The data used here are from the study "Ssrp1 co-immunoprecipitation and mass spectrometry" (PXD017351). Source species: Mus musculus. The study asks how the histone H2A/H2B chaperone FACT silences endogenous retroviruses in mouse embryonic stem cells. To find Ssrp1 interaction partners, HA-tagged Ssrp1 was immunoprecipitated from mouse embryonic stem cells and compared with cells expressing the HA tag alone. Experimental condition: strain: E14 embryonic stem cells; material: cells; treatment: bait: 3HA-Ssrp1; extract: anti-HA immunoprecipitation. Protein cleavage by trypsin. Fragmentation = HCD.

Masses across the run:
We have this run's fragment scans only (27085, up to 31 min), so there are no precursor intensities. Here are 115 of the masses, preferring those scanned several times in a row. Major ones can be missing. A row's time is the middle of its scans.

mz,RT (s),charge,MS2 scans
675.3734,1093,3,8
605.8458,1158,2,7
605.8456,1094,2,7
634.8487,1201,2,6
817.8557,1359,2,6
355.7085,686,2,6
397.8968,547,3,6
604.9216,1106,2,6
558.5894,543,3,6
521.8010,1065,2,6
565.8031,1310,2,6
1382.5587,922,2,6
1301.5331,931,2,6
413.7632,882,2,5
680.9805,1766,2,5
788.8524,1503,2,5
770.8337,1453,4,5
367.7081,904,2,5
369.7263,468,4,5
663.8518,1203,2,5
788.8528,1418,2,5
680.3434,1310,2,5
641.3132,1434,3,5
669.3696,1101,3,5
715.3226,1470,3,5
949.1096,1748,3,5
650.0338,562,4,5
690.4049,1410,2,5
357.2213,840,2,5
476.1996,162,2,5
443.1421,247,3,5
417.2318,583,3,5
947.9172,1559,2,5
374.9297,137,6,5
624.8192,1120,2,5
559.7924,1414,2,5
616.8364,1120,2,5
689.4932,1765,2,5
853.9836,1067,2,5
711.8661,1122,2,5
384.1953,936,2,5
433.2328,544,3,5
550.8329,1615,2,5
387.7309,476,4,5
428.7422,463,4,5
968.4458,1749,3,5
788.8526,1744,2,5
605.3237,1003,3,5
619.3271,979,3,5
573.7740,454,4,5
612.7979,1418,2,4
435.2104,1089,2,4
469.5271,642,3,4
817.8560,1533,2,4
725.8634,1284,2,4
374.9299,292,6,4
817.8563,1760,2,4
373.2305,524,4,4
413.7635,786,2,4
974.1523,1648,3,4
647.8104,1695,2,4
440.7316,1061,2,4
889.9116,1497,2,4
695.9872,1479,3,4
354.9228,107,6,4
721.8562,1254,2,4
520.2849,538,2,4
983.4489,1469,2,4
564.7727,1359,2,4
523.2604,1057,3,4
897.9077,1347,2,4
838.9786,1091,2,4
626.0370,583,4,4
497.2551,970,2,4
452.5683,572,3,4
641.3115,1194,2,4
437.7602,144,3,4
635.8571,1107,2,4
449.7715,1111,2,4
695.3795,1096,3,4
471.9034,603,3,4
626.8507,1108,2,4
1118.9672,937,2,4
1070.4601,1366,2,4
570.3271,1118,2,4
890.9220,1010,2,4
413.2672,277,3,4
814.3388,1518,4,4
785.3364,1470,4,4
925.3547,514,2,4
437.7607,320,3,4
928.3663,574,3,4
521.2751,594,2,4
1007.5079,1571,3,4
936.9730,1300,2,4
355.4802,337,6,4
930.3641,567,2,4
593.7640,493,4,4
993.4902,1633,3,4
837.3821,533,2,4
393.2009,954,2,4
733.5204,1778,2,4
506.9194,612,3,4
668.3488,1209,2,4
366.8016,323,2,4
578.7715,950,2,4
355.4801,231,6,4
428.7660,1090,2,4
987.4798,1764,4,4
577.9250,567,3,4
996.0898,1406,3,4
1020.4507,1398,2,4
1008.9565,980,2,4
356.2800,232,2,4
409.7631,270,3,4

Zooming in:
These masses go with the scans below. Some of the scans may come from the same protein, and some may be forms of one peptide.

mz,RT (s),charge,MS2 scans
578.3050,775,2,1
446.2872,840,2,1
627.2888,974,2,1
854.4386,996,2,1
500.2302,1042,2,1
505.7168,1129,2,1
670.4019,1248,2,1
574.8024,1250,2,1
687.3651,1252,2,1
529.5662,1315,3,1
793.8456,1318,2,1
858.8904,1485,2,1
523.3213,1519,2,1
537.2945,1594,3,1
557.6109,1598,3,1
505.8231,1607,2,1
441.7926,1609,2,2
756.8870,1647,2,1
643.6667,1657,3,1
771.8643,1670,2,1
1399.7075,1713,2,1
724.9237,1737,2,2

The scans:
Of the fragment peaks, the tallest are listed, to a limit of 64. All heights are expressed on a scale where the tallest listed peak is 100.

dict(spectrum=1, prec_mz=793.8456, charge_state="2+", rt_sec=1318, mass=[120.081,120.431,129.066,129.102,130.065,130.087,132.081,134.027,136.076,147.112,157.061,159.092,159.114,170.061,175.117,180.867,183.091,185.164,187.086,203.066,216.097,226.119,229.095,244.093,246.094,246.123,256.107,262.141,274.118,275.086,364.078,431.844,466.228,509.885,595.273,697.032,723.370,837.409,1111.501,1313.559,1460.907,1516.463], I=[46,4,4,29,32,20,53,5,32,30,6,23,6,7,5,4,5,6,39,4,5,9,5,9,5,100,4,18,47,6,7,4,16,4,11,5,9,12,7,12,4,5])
Annotated peaks:
- 120.081: imm. F
- 129.102: y1-18
- 130.087: y1-17
- 147.112: y1
- 159.092: imm. W
- 203.066: internal SD
- 246.123: a2
- 256.107: b2-18
- 262.141: y2
- 274.118: b2
- 364.078: internal SDC[+58.0055]
- 466.228: y4
- 595.273: y5
- 723.370: y6
- 837.409: y7
- 1111.501: y9
- 1313.559: y11
Shortlist: {"SWSDC[+58.0055]LNKEGFDK": 0.90}

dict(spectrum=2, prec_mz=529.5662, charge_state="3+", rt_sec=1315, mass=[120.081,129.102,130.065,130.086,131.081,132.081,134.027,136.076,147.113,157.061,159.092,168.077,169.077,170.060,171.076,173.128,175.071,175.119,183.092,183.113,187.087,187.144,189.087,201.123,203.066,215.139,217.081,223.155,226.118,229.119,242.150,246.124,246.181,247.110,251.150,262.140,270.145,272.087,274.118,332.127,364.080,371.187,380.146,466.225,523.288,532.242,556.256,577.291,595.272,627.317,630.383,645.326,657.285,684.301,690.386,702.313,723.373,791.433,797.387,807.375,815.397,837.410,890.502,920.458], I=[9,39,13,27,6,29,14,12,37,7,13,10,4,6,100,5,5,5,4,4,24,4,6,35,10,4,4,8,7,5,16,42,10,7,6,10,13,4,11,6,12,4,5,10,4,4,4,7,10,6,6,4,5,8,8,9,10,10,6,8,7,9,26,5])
The same neutral mass as scan 1, in a different charge state and at about the same time. Shared peaks include that scan's b2, y1, y2, y4, y5, y6 and y7.
Annotated peaks:
- 120.081: imm. F
- 129.102: y1-18
- 130.086: y1-17
- 147.113: y1
- 159.092: imm. W
- 246.124: a2
- 262.140: y2
- 274.118: b2
- 364.080: internal SDC[+58.0055]
- 466.225: y4
- 556.256: y9^2+
- 595.272: y5
- 657.285: y11^2+
- 723.373: y6
- 837.410: y7
Shortlist: {"SWSDC[+58.0055]LNKEGFDK": 0.90}

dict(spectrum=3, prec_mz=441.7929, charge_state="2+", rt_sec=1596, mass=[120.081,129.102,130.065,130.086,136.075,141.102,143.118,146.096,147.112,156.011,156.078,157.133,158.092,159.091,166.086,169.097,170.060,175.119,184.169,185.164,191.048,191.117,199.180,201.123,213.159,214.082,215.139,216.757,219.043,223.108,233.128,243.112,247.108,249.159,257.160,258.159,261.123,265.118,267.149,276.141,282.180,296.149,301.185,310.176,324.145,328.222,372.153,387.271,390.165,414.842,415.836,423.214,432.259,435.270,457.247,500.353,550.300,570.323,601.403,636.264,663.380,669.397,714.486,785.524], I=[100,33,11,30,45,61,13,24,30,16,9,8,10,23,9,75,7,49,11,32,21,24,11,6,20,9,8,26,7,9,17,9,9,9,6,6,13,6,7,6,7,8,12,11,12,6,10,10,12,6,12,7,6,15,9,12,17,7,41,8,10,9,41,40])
Annotated peaks:
- 141.102: a2
- 158.092: y1-17
- 169.097: b2
- 175.119: y1
- 257.160: y2-17
- 282.180: b3
- 328.222: internal ITL
- 387.271: y3
- 500.353: y4
- 601.403: y5
- 714.486: y6
- 785.524: y7
Shortlist: {"PAITLLVR": 0.99}

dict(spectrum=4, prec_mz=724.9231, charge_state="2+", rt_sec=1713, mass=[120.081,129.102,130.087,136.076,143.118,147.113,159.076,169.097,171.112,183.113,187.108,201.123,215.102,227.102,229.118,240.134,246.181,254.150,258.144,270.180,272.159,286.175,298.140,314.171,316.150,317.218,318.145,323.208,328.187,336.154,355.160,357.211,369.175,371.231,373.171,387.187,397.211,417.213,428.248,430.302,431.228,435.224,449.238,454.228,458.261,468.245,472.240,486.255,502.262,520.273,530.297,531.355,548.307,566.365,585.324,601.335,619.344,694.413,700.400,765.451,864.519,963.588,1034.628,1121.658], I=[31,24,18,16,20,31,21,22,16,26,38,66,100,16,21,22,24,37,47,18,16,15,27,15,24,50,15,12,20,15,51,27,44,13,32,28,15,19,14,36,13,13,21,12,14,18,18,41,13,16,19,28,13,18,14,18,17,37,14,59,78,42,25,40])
Annotated peaks:
- 129.102: y1-18
- 130.087: y1-17
- 136.076: imm. Y
- 143.118: internal AV-28
- 147.113: y1
- 159.076: internal SA
- 171.112: internal AV
- 183.113: internal IS-18
- 187.108: a2
- 201.123: internal IS
- 215.102: b2
- 229.118: internal DI
- 240.134: internal SAV-18
- 246.181: y2
- 254.150: internal ISA-18
- 258.144: internal SAV
- 270.180: internal AVV
- 272.159: internal ISA
- 286.175: internal TIA
- 298.140: internal DIS-18
- 316.150: internal DIS
- 317.218: y3
- 318.145: internal AYT-18
- 328.187: b3
- 336.154: internal AYT
- 357.211: internal SAVV
- 371.231: internal ISAV
- 387.187: internal DISA
- 397.211: b4-18
- 430.302: y4
- 435.224: internal VAYT
- 449.238: internal AYTI
- 458.261: a5
- 468.245: b5-18
- 486.255: b5
- 531.355: y5
- 585.324: b6
- 694.413: y6
- 765.451: y7
- 864.519: y8
- 963.588: y9
- 1034.628: y10
- 1121.658: y11
Shortlist: {"VDISAVVAYTIAVK": 0.99}

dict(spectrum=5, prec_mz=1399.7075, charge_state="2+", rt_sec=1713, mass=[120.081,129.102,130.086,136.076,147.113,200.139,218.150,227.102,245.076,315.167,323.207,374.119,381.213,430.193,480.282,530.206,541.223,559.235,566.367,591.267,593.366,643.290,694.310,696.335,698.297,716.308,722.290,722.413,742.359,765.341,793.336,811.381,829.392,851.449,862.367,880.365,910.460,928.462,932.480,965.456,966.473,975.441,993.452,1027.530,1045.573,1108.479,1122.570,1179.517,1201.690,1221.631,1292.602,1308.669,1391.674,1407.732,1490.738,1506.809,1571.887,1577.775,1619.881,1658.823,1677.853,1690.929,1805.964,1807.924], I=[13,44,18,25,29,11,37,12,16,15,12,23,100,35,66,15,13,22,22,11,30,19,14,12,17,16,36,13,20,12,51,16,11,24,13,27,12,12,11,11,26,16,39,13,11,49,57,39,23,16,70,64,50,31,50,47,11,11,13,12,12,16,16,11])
Annotated peaks:
- 129.102: y1-18
- 130.086: y1-17
- 136.076: imm. Y
- 147.113: y1
- 200.139: y2-18
- 218.150: y2
- 245.076: internal ED
- 315.167: b3
- 374.119: internal EDE
- 381.213: y3
- 430.193: b4
- 480.282: y4
- 541.223: b5-18
- 559.235: b5
- 593.366: y5
- 696.335: b13^2+
- 722.413: y6
- 765.341: a7
- 793.336: b7
- 851.449: y7
- 862.367: b8-18
- 880.365: b8
- 965.456: a9
- 966.473: y8
- 975.441: b9-18
- 993.452: b9
- 1108.479: b10
- 1122.570: y10
- 1179.517: b11
- 1221.631: y11
- 1292.602: b12
- 1308.669: y12
- 1391.674: b13
- 1407.732: y13
- 1490.738: b14
- 1506.809: y14
- 1577.775: b15
- 1619.881: y15
- 1658.823: b16-18
- 1690.929: y16
- 1805.964: y17
Shortlist: {"KGEDEYASIDAIVVSVGVDEEIVYAK": 0.99}

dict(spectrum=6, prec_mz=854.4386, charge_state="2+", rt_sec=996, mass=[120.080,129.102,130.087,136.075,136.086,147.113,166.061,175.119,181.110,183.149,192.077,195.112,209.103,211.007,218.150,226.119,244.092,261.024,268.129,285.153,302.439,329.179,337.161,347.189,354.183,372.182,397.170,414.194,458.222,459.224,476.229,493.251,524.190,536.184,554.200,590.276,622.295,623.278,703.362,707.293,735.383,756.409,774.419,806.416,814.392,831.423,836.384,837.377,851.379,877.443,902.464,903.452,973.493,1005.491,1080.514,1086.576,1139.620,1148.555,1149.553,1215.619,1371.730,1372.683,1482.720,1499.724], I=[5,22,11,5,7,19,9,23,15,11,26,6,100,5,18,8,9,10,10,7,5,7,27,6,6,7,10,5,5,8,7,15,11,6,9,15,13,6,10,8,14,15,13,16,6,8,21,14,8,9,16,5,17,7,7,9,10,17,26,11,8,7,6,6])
Annotated peaks:
- 129.102: y1-18
- 130.087: y1-17
- 147.113: y1
- 181.110: a2
- 209.103: b2
- 218.150: y2
- 244.092: internal NE
- 285.153: internal QK[Formyl]
- 329.179: y3-18
- 337.161: b3
- 347.189: y3
- 458.222: y4-18
- 476.229: y4
- 493.251: b4
- 590.276: y5
- 622.295: b5
- 703.362: y6
- 735.383: b6
- 806.416: b7
- 814.392: y7-17
- 831.423: y7
- 877.443: b8
- 902.464: y8
- 973.493: y9
- 1086.576: y10
- 1215.619: y11
- 1371.730: y12
- 1482.720: y13-17
Shortlist: {"AHQK[Formyl]ELAAQLNEEAK": 0.90}

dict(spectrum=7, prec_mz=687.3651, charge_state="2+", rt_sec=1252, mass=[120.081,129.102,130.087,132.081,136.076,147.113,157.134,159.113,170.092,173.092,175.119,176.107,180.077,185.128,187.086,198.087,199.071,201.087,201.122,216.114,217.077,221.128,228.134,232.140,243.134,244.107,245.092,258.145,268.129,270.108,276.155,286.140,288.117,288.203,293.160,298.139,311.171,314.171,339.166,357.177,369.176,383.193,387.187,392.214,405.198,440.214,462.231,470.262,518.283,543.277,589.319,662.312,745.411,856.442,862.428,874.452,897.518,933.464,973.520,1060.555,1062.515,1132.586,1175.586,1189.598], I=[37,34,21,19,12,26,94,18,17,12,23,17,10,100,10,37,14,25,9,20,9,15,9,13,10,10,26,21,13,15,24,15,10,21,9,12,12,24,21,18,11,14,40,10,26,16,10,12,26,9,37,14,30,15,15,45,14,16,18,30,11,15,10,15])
Annotated peaks:
- 129.102: y1-18
- 130.087: y1-17
- 147.113: y1
- 157.134: a2
- 173.092: internal AE-28
- 185.128: b2
- 201.087: internal AE
- 228.134: internal K[Formyl]A
- 243.134: internal IE
- 258.145: y2-18
- 268.129: internal EK[Formyl]-18
- 270.108: internal AES-18
- 276.155: y2
- 286.140: internal EK[Formyl]
- 288.117: internal AES
- 314.171: b3
- 339.166: internal EK[Formyl]A-18
- 357.177: internal EK[Formyl]A
- 383.193: b4-18
- 387.187: y3-18
- 405.198: y3
- 470.262: internal EK[Formyl]AI
- 518.283: y4
- 589.319: y5
- 745.411: y6
- 856.442: b8
- 874.452: y7
- 973.520: y8
- 1060.555: y9
- 1189.598: y10
Shortlist: {"LAESVEK[Formyl]AIEEK": 0.90}

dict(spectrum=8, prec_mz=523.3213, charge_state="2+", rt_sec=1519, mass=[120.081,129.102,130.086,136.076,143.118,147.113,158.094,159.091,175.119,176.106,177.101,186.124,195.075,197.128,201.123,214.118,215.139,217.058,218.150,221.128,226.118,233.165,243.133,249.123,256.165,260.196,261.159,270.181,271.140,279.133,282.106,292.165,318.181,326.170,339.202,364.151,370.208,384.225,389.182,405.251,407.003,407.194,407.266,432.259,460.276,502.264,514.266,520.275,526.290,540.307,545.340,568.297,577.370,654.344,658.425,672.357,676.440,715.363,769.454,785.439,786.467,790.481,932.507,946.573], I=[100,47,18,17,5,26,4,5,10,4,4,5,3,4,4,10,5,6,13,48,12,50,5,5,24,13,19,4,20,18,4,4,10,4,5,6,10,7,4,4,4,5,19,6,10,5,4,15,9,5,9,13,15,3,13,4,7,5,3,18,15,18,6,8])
Annotated peaks:
- 120.081: imm. F
- 129.102: y1-18
- 130.086: y1-17
- 147.113: y1
- 256.165: b2
- 260.196: y2
- 270.181: internal VGI
- 271.140: internal NVG
- 318.181: internal GIF
- 370.208: b3
- 384.225: internal NVGI
- 407.266: y3
- 577.370: y5
- 676.440: y6
- 790.481: y7
- 946.573: y8
Shortlist: {"VK[Formyl]NVGIFLK": 0.90}

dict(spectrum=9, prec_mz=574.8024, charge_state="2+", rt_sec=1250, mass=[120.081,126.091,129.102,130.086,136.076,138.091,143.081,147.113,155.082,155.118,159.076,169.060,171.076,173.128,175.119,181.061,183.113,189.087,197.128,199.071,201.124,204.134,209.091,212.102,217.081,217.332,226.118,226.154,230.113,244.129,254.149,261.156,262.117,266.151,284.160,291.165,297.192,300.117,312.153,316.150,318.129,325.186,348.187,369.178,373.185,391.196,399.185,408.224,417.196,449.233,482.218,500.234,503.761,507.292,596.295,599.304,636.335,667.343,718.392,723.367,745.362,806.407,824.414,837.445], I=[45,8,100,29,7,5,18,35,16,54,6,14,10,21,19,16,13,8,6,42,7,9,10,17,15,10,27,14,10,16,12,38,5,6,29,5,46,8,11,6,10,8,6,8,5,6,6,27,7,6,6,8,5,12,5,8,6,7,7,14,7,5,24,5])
Annotated peaks:
- 120.081: imm. F
- 129.102: y1-18
- 130.086: y1-17
- 143.081: b2
- 147.113: y1
- 212.102: b3
- 244.129: y2-17
- 254.149: internal AS[Dehydrated]I
- 261.156: y2
- 266.151: internal S[Dehydrated]IT-18
- 284.160: internal S[Dehydrated]IT
- 297.192: a4
- 300.117: internal TSE-18
- 316.150: internal SEV
- 318.129: internal TSE
- 325.186: b4
- 391.196: y3-17
- 408.224: y3
- 417.196: internal TSEV
- 503.761: y9^2+
- 507.292: y4
- 636.335: y5
- 723.367: y6
- 806.407: y7-18
- 824.414: y7
Shortlist: {"AAS[Dehydrated]ITSEVFNK": 0.50, "AASIT[Dehydrated]SEVFNK": 0.20}

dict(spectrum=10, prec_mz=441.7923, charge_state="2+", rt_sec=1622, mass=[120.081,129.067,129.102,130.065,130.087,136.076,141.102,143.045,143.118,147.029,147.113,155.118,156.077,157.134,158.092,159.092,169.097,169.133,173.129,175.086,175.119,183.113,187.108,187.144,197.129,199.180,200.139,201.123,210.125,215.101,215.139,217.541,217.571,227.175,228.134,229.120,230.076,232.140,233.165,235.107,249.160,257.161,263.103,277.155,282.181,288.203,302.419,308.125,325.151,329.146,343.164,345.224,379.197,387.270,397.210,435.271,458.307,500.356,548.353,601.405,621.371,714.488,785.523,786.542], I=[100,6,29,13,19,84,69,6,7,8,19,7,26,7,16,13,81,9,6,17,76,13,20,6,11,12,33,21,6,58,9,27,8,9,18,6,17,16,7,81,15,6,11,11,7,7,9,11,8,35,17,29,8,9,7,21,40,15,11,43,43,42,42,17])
Same precursor as scan 3 and at about the same time. Recurring here: scan 3's b2, b3, y1, y3, y4, y5, y6 and y7.
Annotated peaks:
- 141.102: a2
- 158.092: y1-17
- 169.097: b2
- 175.119: y1
- 257.161: y2-17
- 282.181: b3
- 387.270: y3
- 500.356: y4
- 601.405: y5
- 714.488: y6
- 785.523: y7
Shortlist: {"PAITLLVR": 0.99}

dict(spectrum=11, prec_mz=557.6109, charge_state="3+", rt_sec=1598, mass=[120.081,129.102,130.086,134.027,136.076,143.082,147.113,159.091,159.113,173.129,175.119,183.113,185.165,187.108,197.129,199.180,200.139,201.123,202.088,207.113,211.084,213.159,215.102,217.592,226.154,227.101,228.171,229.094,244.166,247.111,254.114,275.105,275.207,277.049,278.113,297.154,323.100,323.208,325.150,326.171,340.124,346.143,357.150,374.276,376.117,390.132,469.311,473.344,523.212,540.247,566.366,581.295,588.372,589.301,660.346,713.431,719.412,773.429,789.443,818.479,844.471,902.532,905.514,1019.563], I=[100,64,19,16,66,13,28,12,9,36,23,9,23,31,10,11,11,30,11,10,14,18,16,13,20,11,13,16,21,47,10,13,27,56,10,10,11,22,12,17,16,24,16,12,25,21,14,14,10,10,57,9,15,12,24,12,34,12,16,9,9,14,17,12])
Annotated peaks:
- 129.102: y1-18
- 130.086: y1-17
- 136.076: imm. Y
- 147.113: y1
- 247.111: a2
- 275.105: b2
- 275.207: y2
- 346.143: internal VMD
- 374.276: y3
- 376.117: internal C[+58.0055]DV
- 390.132: b3
- 473.344: y4
- 588.372: y5
- 719.412: y6
- 818.479: y7
- 905.514: y8
- 1019.563: y9
Shortlist: {"IC[+58.0055]DVYNSVMDVVKK": 0.90}

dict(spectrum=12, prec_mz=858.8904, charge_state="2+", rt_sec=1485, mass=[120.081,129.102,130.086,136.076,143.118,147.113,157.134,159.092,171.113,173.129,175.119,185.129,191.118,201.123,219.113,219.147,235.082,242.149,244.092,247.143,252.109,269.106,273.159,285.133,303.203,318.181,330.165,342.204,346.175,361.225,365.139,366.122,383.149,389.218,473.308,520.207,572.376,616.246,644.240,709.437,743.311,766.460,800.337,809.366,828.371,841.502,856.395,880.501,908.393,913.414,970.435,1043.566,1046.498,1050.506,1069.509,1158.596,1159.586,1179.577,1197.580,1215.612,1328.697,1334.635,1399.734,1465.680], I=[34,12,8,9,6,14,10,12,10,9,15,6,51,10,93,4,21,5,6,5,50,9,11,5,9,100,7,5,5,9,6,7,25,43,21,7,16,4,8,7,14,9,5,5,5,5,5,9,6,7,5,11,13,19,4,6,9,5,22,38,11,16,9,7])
Annotated peaks:
- 120.081: imm. F
- 175.119: y1
- 235.082: b2-17
- 242.149: internal GAI
- 252.109: b2
- 365.139: b3-18
- 366.122: b3-17
- 383.149: b3
- 389.218: internal FGAI
- 520.207: b4
- 809.366: y7
- 1050.506: y10
- 1179.577: y11-18
- 1197.580: y11
- 1334.635: y12
- 1465.680: y13
Shortlist: {"NHMHFGAITC[+58.0055]AMGIR": 0.90}

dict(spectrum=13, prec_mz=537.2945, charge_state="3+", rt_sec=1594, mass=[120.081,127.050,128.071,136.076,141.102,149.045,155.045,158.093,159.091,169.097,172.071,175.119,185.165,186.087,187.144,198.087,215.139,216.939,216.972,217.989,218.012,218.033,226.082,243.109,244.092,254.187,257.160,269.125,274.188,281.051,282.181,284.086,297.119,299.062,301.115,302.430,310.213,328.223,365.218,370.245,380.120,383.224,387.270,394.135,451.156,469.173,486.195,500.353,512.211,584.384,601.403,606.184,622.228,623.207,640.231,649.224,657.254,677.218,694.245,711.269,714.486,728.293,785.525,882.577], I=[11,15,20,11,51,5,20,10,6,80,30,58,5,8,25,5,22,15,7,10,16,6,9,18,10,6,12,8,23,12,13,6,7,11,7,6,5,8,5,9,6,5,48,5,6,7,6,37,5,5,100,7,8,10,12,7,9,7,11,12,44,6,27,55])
Relative to scan 3, this peptide measures about 727.29 Da heavier. The peaks in common include scan 3's y1, y3, y4, y5, y6 and y7.
Annotated peaks:
- 141.102: internal AP-28
- 155.045: b2-17
- 158.093: y1-17
- 169.097: internal AP
- 172.071: b2
- 175.119: y1
- 186.087: internal NA
- 187.144: internal IT-28
- 215.139: internal IT
- 226.082: internal NE-18
- 243.109: internal ANG
- 244.092: internal NE
- 257.160: y2-17
- 274.188: y2
- 282.181: internal PAI
- 284.086: b3-17
- 301.115: b3
- 310.213: internal ITL-18
- 328.223: internal ITL
- 370.245: y3-17
- 387.270: y3
- 469.173: b5-17
- 486.195: b5
- 500.353: y4
- 601.403: y5
- 640.231: b7-17
- 657.254: b7
- 711.269: b8-17
- 714.486: y6
- 728.293: b8
- 785.525: y7
- 882.577: y8
Shortlist: {"GNENANGAPAITLLVR": 0.99}

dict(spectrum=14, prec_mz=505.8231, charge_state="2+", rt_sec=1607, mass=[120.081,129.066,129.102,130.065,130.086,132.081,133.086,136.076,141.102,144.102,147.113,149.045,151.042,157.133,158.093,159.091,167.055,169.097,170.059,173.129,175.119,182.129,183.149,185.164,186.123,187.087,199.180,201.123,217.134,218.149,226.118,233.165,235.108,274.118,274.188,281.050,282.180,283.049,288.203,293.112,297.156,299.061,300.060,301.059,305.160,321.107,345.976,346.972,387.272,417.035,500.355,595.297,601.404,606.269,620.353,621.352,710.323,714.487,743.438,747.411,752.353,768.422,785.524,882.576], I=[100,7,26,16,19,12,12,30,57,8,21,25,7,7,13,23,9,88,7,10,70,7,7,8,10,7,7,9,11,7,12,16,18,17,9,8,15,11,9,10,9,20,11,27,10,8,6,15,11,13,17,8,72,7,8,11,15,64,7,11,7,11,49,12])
Relative to scan 3, this peptide measures about 128.06 Da heavier. Shared peaks include scan 3's y1, y3, y4, y5, y6 and y7. Moved by the same mass: scan 3's b2 to 297.156 (b4 here).
Annotated peaks:
- 129.066: b2
- 158.093: y1-17
- 175.119: y1
- 226.118: b3
- 274.188: y2
- 282.180: internal PAI
- 297.156: b4
- 387.272: y3
- 500.355: y4
- 601.404: y5
- 714.487: y6
- 785.524: y7
- 882.576: y8
Shortlist: {"GAPAITLLVR": 0.99}

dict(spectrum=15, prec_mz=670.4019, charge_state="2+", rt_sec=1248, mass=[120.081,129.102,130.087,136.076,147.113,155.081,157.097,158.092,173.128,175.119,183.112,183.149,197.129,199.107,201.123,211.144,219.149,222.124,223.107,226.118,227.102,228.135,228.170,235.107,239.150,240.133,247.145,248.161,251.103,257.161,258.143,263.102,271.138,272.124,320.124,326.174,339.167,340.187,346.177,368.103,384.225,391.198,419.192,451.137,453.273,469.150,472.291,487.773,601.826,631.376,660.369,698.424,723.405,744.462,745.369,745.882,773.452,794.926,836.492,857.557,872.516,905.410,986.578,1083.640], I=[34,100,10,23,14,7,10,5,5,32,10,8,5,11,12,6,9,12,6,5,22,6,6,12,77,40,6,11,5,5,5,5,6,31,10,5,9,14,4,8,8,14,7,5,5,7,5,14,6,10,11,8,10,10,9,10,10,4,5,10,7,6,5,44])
Annotated peaks:
- 129.102: y1-18
- 130.087: y1-17
- 147.113: y1
- 239.150: b2-18
- 240.133: b2-17
- 248.161: y2
- 257.161: b2
- 340.187: internal PEL
- 384.225: internal LNK[Formyl]
- 453.273: internal PELL
- 631.376: y5
- 723.405: internal PELLNK[Formyl]
- 744.462: y6
- 1083.640: y9
Shortlist: {"QKPELLNK[Formyl]ITK": 0.90}

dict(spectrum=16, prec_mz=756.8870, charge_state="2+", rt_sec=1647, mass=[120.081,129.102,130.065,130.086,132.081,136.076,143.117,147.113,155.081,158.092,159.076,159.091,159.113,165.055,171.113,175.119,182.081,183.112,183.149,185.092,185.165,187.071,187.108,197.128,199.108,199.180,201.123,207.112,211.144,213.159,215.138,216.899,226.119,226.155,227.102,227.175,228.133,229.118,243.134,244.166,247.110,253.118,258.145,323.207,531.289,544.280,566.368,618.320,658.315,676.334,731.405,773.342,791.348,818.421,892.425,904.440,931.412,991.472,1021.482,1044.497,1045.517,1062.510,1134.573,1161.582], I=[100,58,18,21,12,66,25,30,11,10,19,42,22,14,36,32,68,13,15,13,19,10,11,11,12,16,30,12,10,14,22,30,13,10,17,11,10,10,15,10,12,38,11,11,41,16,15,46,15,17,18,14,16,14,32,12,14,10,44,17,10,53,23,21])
Annotated peaks:
- 120.081: imm. F
- 136.076: imm. Y
- 159.076: a2
- 182.081: y1
- 187.071: b2
- 253.118: y2
- 258.145: internal SAV
- 658.315: b6-18
- 676.334: b6
- 773.342: b7-18
- 904.440: b8
- 991.472: b9
- 1044.497: b10-18
- 1062.510: b10
- 1161.582: b11
Shortlist: {"EGFDKVDISAVVAY": 0.99}

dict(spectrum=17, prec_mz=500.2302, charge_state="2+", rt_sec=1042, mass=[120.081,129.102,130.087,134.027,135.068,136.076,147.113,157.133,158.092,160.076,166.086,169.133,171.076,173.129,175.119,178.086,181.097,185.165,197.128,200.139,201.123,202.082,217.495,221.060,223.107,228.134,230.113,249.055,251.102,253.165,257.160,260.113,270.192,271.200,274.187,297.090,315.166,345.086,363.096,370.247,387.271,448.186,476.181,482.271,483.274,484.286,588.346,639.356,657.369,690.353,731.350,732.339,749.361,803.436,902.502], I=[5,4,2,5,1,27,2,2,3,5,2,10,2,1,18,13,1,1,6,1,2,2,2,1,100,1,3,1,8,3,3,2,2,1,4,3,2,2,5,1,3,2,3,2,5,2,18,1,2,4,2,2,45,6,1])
Annotated peaks:
- 136.076: imm. Y
- 158.092: y1-17
- 175.119: y1
- 200.139: internal NL-28
- 202.082: internal SN
- 221.060: internal C[+58.0055]S-28
- 223.107: a2
- 228.134: internal NL
- 249.055: internal C[+58.0055]S
- 251.102: b2
- 257.160: y2-17
- 274.187: y2
- 315.166: internal SNL
- 345.086: internal C[+58.0055]SN-18
- 363.096: internal C[+58.0055]SN
- 370.247: y3-17
- 387.271: y3
- 476.181: internal C[+58.0055]SNL
- 484.286: y4-17
- 588.346: y5
- 731.350: y6-18
- 732.339: y6-17
- 749.361: y6
Shortlist: {"SYC[+58.0055]SNLVR": 0.90}

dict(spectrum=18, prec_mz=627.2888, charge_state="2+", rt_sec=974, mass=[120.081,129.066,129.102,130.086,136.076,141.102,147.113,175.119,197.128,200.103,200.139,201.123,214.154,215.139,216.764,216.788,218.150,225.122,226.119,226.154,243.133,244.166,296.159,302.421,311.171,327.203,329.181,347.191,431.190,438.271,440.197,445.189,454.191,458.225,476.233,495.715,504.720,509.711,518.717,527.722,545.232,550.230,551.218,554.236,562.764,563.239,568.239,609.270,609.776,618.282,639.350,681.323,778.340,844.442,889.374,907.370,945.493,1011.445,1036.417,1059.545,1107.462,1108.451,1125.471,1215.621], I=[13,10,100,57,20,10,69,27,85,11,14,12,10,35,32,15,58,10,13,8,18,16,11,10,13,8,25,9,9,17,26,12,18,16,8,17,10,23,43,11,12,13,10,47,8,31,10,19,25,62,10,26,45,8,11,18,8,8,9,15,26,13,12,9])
Annotated peaks: no ion series assigned
Shortlist: no reliable match

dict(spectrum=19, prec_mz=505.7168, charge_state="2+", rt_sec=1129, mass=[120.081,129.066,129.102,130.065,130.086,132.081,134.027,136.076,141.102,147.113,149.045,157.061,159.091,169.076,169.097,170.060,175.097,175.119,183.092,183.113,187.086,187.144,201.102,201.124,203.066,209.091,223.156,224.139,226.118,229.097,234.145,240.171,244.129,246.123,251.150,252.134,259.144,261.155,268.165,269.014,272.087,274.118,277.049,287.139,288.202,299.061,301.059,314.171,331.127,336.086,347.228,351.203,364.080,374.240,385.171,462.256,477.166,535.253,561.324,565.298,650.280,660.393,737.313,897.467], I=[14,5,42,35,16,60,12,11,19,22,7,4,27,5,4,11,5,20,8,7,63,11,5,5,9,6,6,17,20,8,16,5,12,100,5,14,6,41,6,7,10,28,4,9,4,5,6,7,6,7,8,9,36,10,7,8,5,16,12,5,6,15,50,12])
Against scan 1, the neutral mass is about 576.26 Da lighter. Recurring here: scan 1's b2 and y1. Moved by the same mass: that scan's y7 to 261.155 (y2 here), y9 to 535.253 (y4 here), y11 to 737.313 (y6 here).
Annotated peaks:
- 129.102: y1-18
- 130.086: y1-17
- 147.113: y1
- 159.091: imm. W
- 244.129: y2-17
- 246.123: a2
- 261.155: y2
- 274.118: b2
- 364.080: internal SDC[+58.0055]
- 374.240: y3
- 477.166: internal SDC[+58.0055]L
- 535.253: y4
- 650.280: y5
- 737.313: y6
Shortlist: {"SWSDC[+58.0055]LNK": 0.90}

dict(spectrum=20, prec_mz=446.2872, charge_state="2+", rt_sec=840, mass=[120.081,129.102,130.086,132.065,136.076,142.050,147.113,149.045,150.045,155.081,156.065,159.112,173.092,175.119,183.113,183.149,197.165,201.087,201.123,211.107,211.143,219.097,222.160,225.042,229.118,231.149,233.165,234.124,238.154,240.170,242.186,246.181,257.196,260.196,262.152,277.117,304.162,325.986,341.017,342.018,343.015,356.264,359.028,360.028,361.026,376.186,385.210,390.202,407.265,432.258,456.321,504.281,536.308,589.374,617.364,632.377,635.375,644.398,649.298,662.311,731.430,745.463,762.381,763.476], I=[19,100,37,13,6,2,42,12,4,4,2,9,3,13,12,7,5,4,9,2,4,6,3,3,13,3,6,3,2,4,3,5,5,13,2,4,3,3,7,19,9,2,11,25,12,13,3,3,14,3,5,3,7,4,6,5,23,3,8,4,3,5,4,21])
Annotated peaks:
- 120.081: imm. F
- 129.102: y1-18
- 130.086: y1-17
- 147.113: y1
- 240.170: b2-17
- 242.186: y2-18
- 257.196: b2
- 260.196: y2
- 356.264: b3
- 376.186: internal VEF
- 390.202: internal EFL
- 407.265: y3
- 504.281: internal KVEF
- 536.308: y4
- 617.364: y5-18
- 632.377: b5
- 635.375: y5
- 745.463: b6
- 763.476: y6
Shortlist: {"KKVEFLK": 0.99}

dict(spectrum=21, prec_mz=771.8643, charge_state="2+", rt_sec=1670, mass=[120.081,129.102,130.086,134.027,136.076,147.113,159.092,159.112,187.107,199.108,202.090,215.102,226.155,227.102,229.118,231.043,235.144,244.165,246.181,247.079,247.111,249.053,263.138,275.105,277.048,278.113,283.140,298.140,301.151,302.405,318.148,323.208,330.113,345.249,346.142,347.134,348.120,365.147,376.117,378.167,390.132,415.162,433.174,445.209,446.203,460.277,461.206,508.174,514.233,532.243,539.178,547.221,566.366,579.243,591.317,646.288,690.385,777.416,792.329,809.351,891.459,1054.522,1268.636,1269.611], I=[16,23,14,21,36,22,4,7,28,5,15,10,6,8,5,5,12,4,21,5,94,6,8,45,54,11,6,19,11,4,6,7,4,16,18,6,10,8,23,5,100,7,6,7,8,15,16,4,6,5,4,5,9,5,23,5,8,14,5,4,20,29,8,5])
Relative to scan 11, the neutral mass is about 128.10 Da lighter. Shared peaks include scan 11's b2, b3 and y1. Moved by the same mass: scan 11's y3 to 246.181 (y2 here), y4 to 345.249 (y3 here), y5 to 460.277 (y4 here), y6 to 591.317 (y5 here), y7 to 690.385 (y6 here).
Annotated peaks:
- 129.102: y1-18
- 130.086: y1-17
- 136.076: imm. Y
- 147.113: y1
- 159.112: internal SV-28
- 187.107: internal SV
- 215.102: internal DV
- 235.144: internal VY-28
- 246.181: y2
- 247.111: a2
- 249.053: internal C[+58.0055]D-28
- 263.138: internal VY
- 275.105: b2
- 277.048: internal C[+58.0055]D
- 278.113: internal YN
- 283.140: internal NSV-18
- 301.151: internal NSV
- 318.148: internal SVM
- 345.249: y3
- 346.142: internal VMD
- 347.134: internal YNS-18
- 365.147: internal YNS
- 376.117: internal C[+58.0055]DV
- 378.167: internal DVY
- 390.132: b3
- 433.174: internal SVMD
- 445.209: internal VMDV
- 460.277: y4
- 539.178: internal C[+58.0055]DVY
- 591.317: y5
- 690.385: y6
- 777.416: y7
- 891.459: y8
- 1054.522: y9
Shortlist: {"IC[+58.0055]DVYNSVMDVVK": 0.90}

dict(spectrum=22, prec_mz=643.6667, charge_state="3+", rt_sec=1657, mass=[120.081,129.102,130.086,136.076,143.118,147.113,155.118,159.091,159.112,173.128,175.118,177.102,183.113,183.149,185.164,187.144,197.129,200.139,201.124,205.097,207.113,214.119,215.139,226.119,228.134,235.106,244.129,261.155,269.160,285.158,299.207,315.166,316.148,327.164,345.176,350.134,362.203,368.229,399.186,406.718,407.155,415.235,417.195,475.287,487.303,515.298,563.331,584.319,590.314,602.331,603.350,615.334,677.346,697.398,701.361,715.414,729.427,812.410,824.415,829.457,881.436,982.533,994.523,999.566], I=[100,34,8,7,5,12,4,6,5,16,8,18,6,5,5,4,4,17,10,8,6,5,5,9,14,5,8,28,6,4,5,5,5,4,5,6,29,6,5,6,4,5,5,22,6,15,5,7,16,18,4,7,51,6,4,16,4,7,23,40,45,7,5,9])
Annotated peaks:
- 120.081: imm. F
- 129.102: y1-18
- 130.086: y1-17
- 143.118: a1
- 147.113: y1
- 173.128: internal SI-28
- 177.102: internal GF-28
- 183.113: internal SI-18
- 187.144: internal LT-28
- 197.129: internal LT-18
- 200.139: a2
- 201.124: internal SI
- 205.097: internal GF
- 207.113: internal FS-28
- 215.139: internal LT
- 228.134: b2
- 235.106: internal FS
- 244.129: y2-17
- 261.155: y2
- 285.158: internal NLG
- 315.166: internal SIN
- 316.148: internal SDL
- 345.176: y3-17
- 350.134: internal FSD
- 362.203: y3
- 407.155: internal GFSD
- 417.195: internal SDLT
- 475.287: y4
- 590.314: y5
- 677.346: y6
- 824.415: y7
- 881.436: y8
- 994.523: y9
Shortlist: {"[Acetyl]-KGM[Oxidation]VFSINLGFSDLTNK": 0.50, "K[Acetyl]GM[Oxidation]VFSINLGFSDLTNK": 0.35}

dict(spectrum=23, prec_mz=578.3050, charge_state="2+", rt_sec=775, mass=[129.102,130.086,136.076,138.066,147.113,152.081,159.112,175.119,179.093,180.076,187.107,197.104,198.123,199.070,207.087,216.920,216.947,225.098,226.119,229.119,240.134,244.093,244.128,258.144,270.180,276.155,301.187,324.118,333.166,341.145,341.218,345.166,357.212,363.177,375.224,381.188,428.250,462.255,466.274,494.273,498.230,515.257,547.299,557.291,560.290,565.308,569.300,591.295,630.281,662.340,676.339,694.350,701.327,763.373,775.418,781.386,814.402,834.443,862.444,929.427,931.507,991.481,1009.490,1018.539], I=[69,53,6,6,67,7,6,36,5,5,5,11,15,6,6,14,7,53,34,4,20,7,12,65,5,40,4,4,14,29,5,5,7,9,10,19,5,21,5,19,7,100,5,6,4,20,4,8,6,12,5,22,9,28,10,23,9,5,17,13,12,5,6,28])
Annotated peaks:
- 129.102: y1-18
- 130.086: y1-17
- 147.113: y1
- 159.112: internal SV-28
- 187.107: internal SV
- 197.104: a2
- 207.087: b2-18
- 225.098: b2
- 226.119: internal SK[Formyl]-18
- 229.119: internal VE
- 244.128: internal SK[Formyl]
- 258.144: y2-18
- 270.180: internal K[Formyl]L
- 276.155: y2
- 341.218: internal K[Formyl]LA
- 357.212: y3-18
- 363.177: b3-18
- 375.224: y3
- 381.188: b3
- 428.250: internal SK[Formyl]LA
- 462.255: y4
- 466.274: a4
- 494.273: b4
- 547.299: b5-18
- 565.308: b5
- 569.300: prec-18^2+
- 591.295: y5
- 662.340: y6
- 676.339: b6-18
- 694.350: b6
- 763.373: b7-18
- 775.418: y7
- 781.386: b7
- 862.444: b8-18
- 931.507: y8
- 991.481: b9-18
- 1009.490: b9
- 1018.539: y9
Shortlist: {"HSK[Formyl]LAESVEK": 0.90}

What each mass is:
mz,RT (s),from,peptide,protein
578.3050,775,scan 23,HSK[Formyl]LAESVEK,Supt16h
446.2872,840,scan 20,KKVEFLK,Supt16h
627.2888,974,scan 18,not assigned,-
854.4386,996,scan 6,AHQK[Formyl]ELAAQLNEEAK,Supt16h
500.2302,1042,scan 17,SYC[+58.0055]SNLVR,Supt16h
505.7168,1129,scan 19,SWSDC[+58.0055]LNK,Supt16h
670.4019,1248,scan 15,QKPELLNK[Formyl]ITK,Supt16h
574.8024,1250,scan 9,AAS[Dehydrated]ITSEVFNK (only a guess),"Supt16h, if the peptide is right"
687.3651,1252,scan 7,LAESVEK[Formyl]AIEEK,Supt16h
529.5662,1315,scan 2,SWSDC[+58.0055]LNKEGFDK,Supt16h
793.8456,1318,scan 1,SWSDC[+58.0055]LNKEGFDK,Supt16h
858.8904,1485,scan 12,NHMHFGAITC[+58.0055]AMGIR,Supt16h
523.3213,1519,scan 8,VK[Formyl]NVGIFLK,Supt16h
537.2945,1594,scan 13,GNENANGAPAITLLVR,Supt16h
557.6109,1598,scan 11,IC[+58.0055]DVYNSVMDVVKK,Supt16h
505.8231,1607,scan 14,GAPAITLLVR,Supt16h
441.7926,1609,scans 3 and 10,PAITLLVR,Supt16h
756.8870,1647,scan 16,EGFDKVDISAVVAY,Supt16h
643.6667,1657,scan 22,[Acetyl]-KGM[Oxidation]VFSINLGFSDLTNK (site uncertain),Supt16h
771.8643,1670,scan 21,IC[+58.0055]DVYNSVMDVVK,Supt16h
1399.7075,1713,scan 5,KGEDEYASIDAIVVSVGVDEEIVYAK,Supt16h
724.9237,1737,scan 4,VDISAVVAYTIAVK,Supt16h

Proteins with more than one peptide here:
- Scans 1, 2, 3, 4, 5, 6, 7, 8, 10, 11, 12, 13, 14, 15, 16, 17, 19, 20, 21, 22 and 23: 19 peptides of FACT complex subunit SPT16 (Supt16h, Q920B9). These scans cover residues 23-48, 80-86, 93-108, 149-175, 214-228, 264-278, 281-288, 322-346, 373-389, 425-433 and 476-490 of its 1047 residues. Scan 9 may belong here too.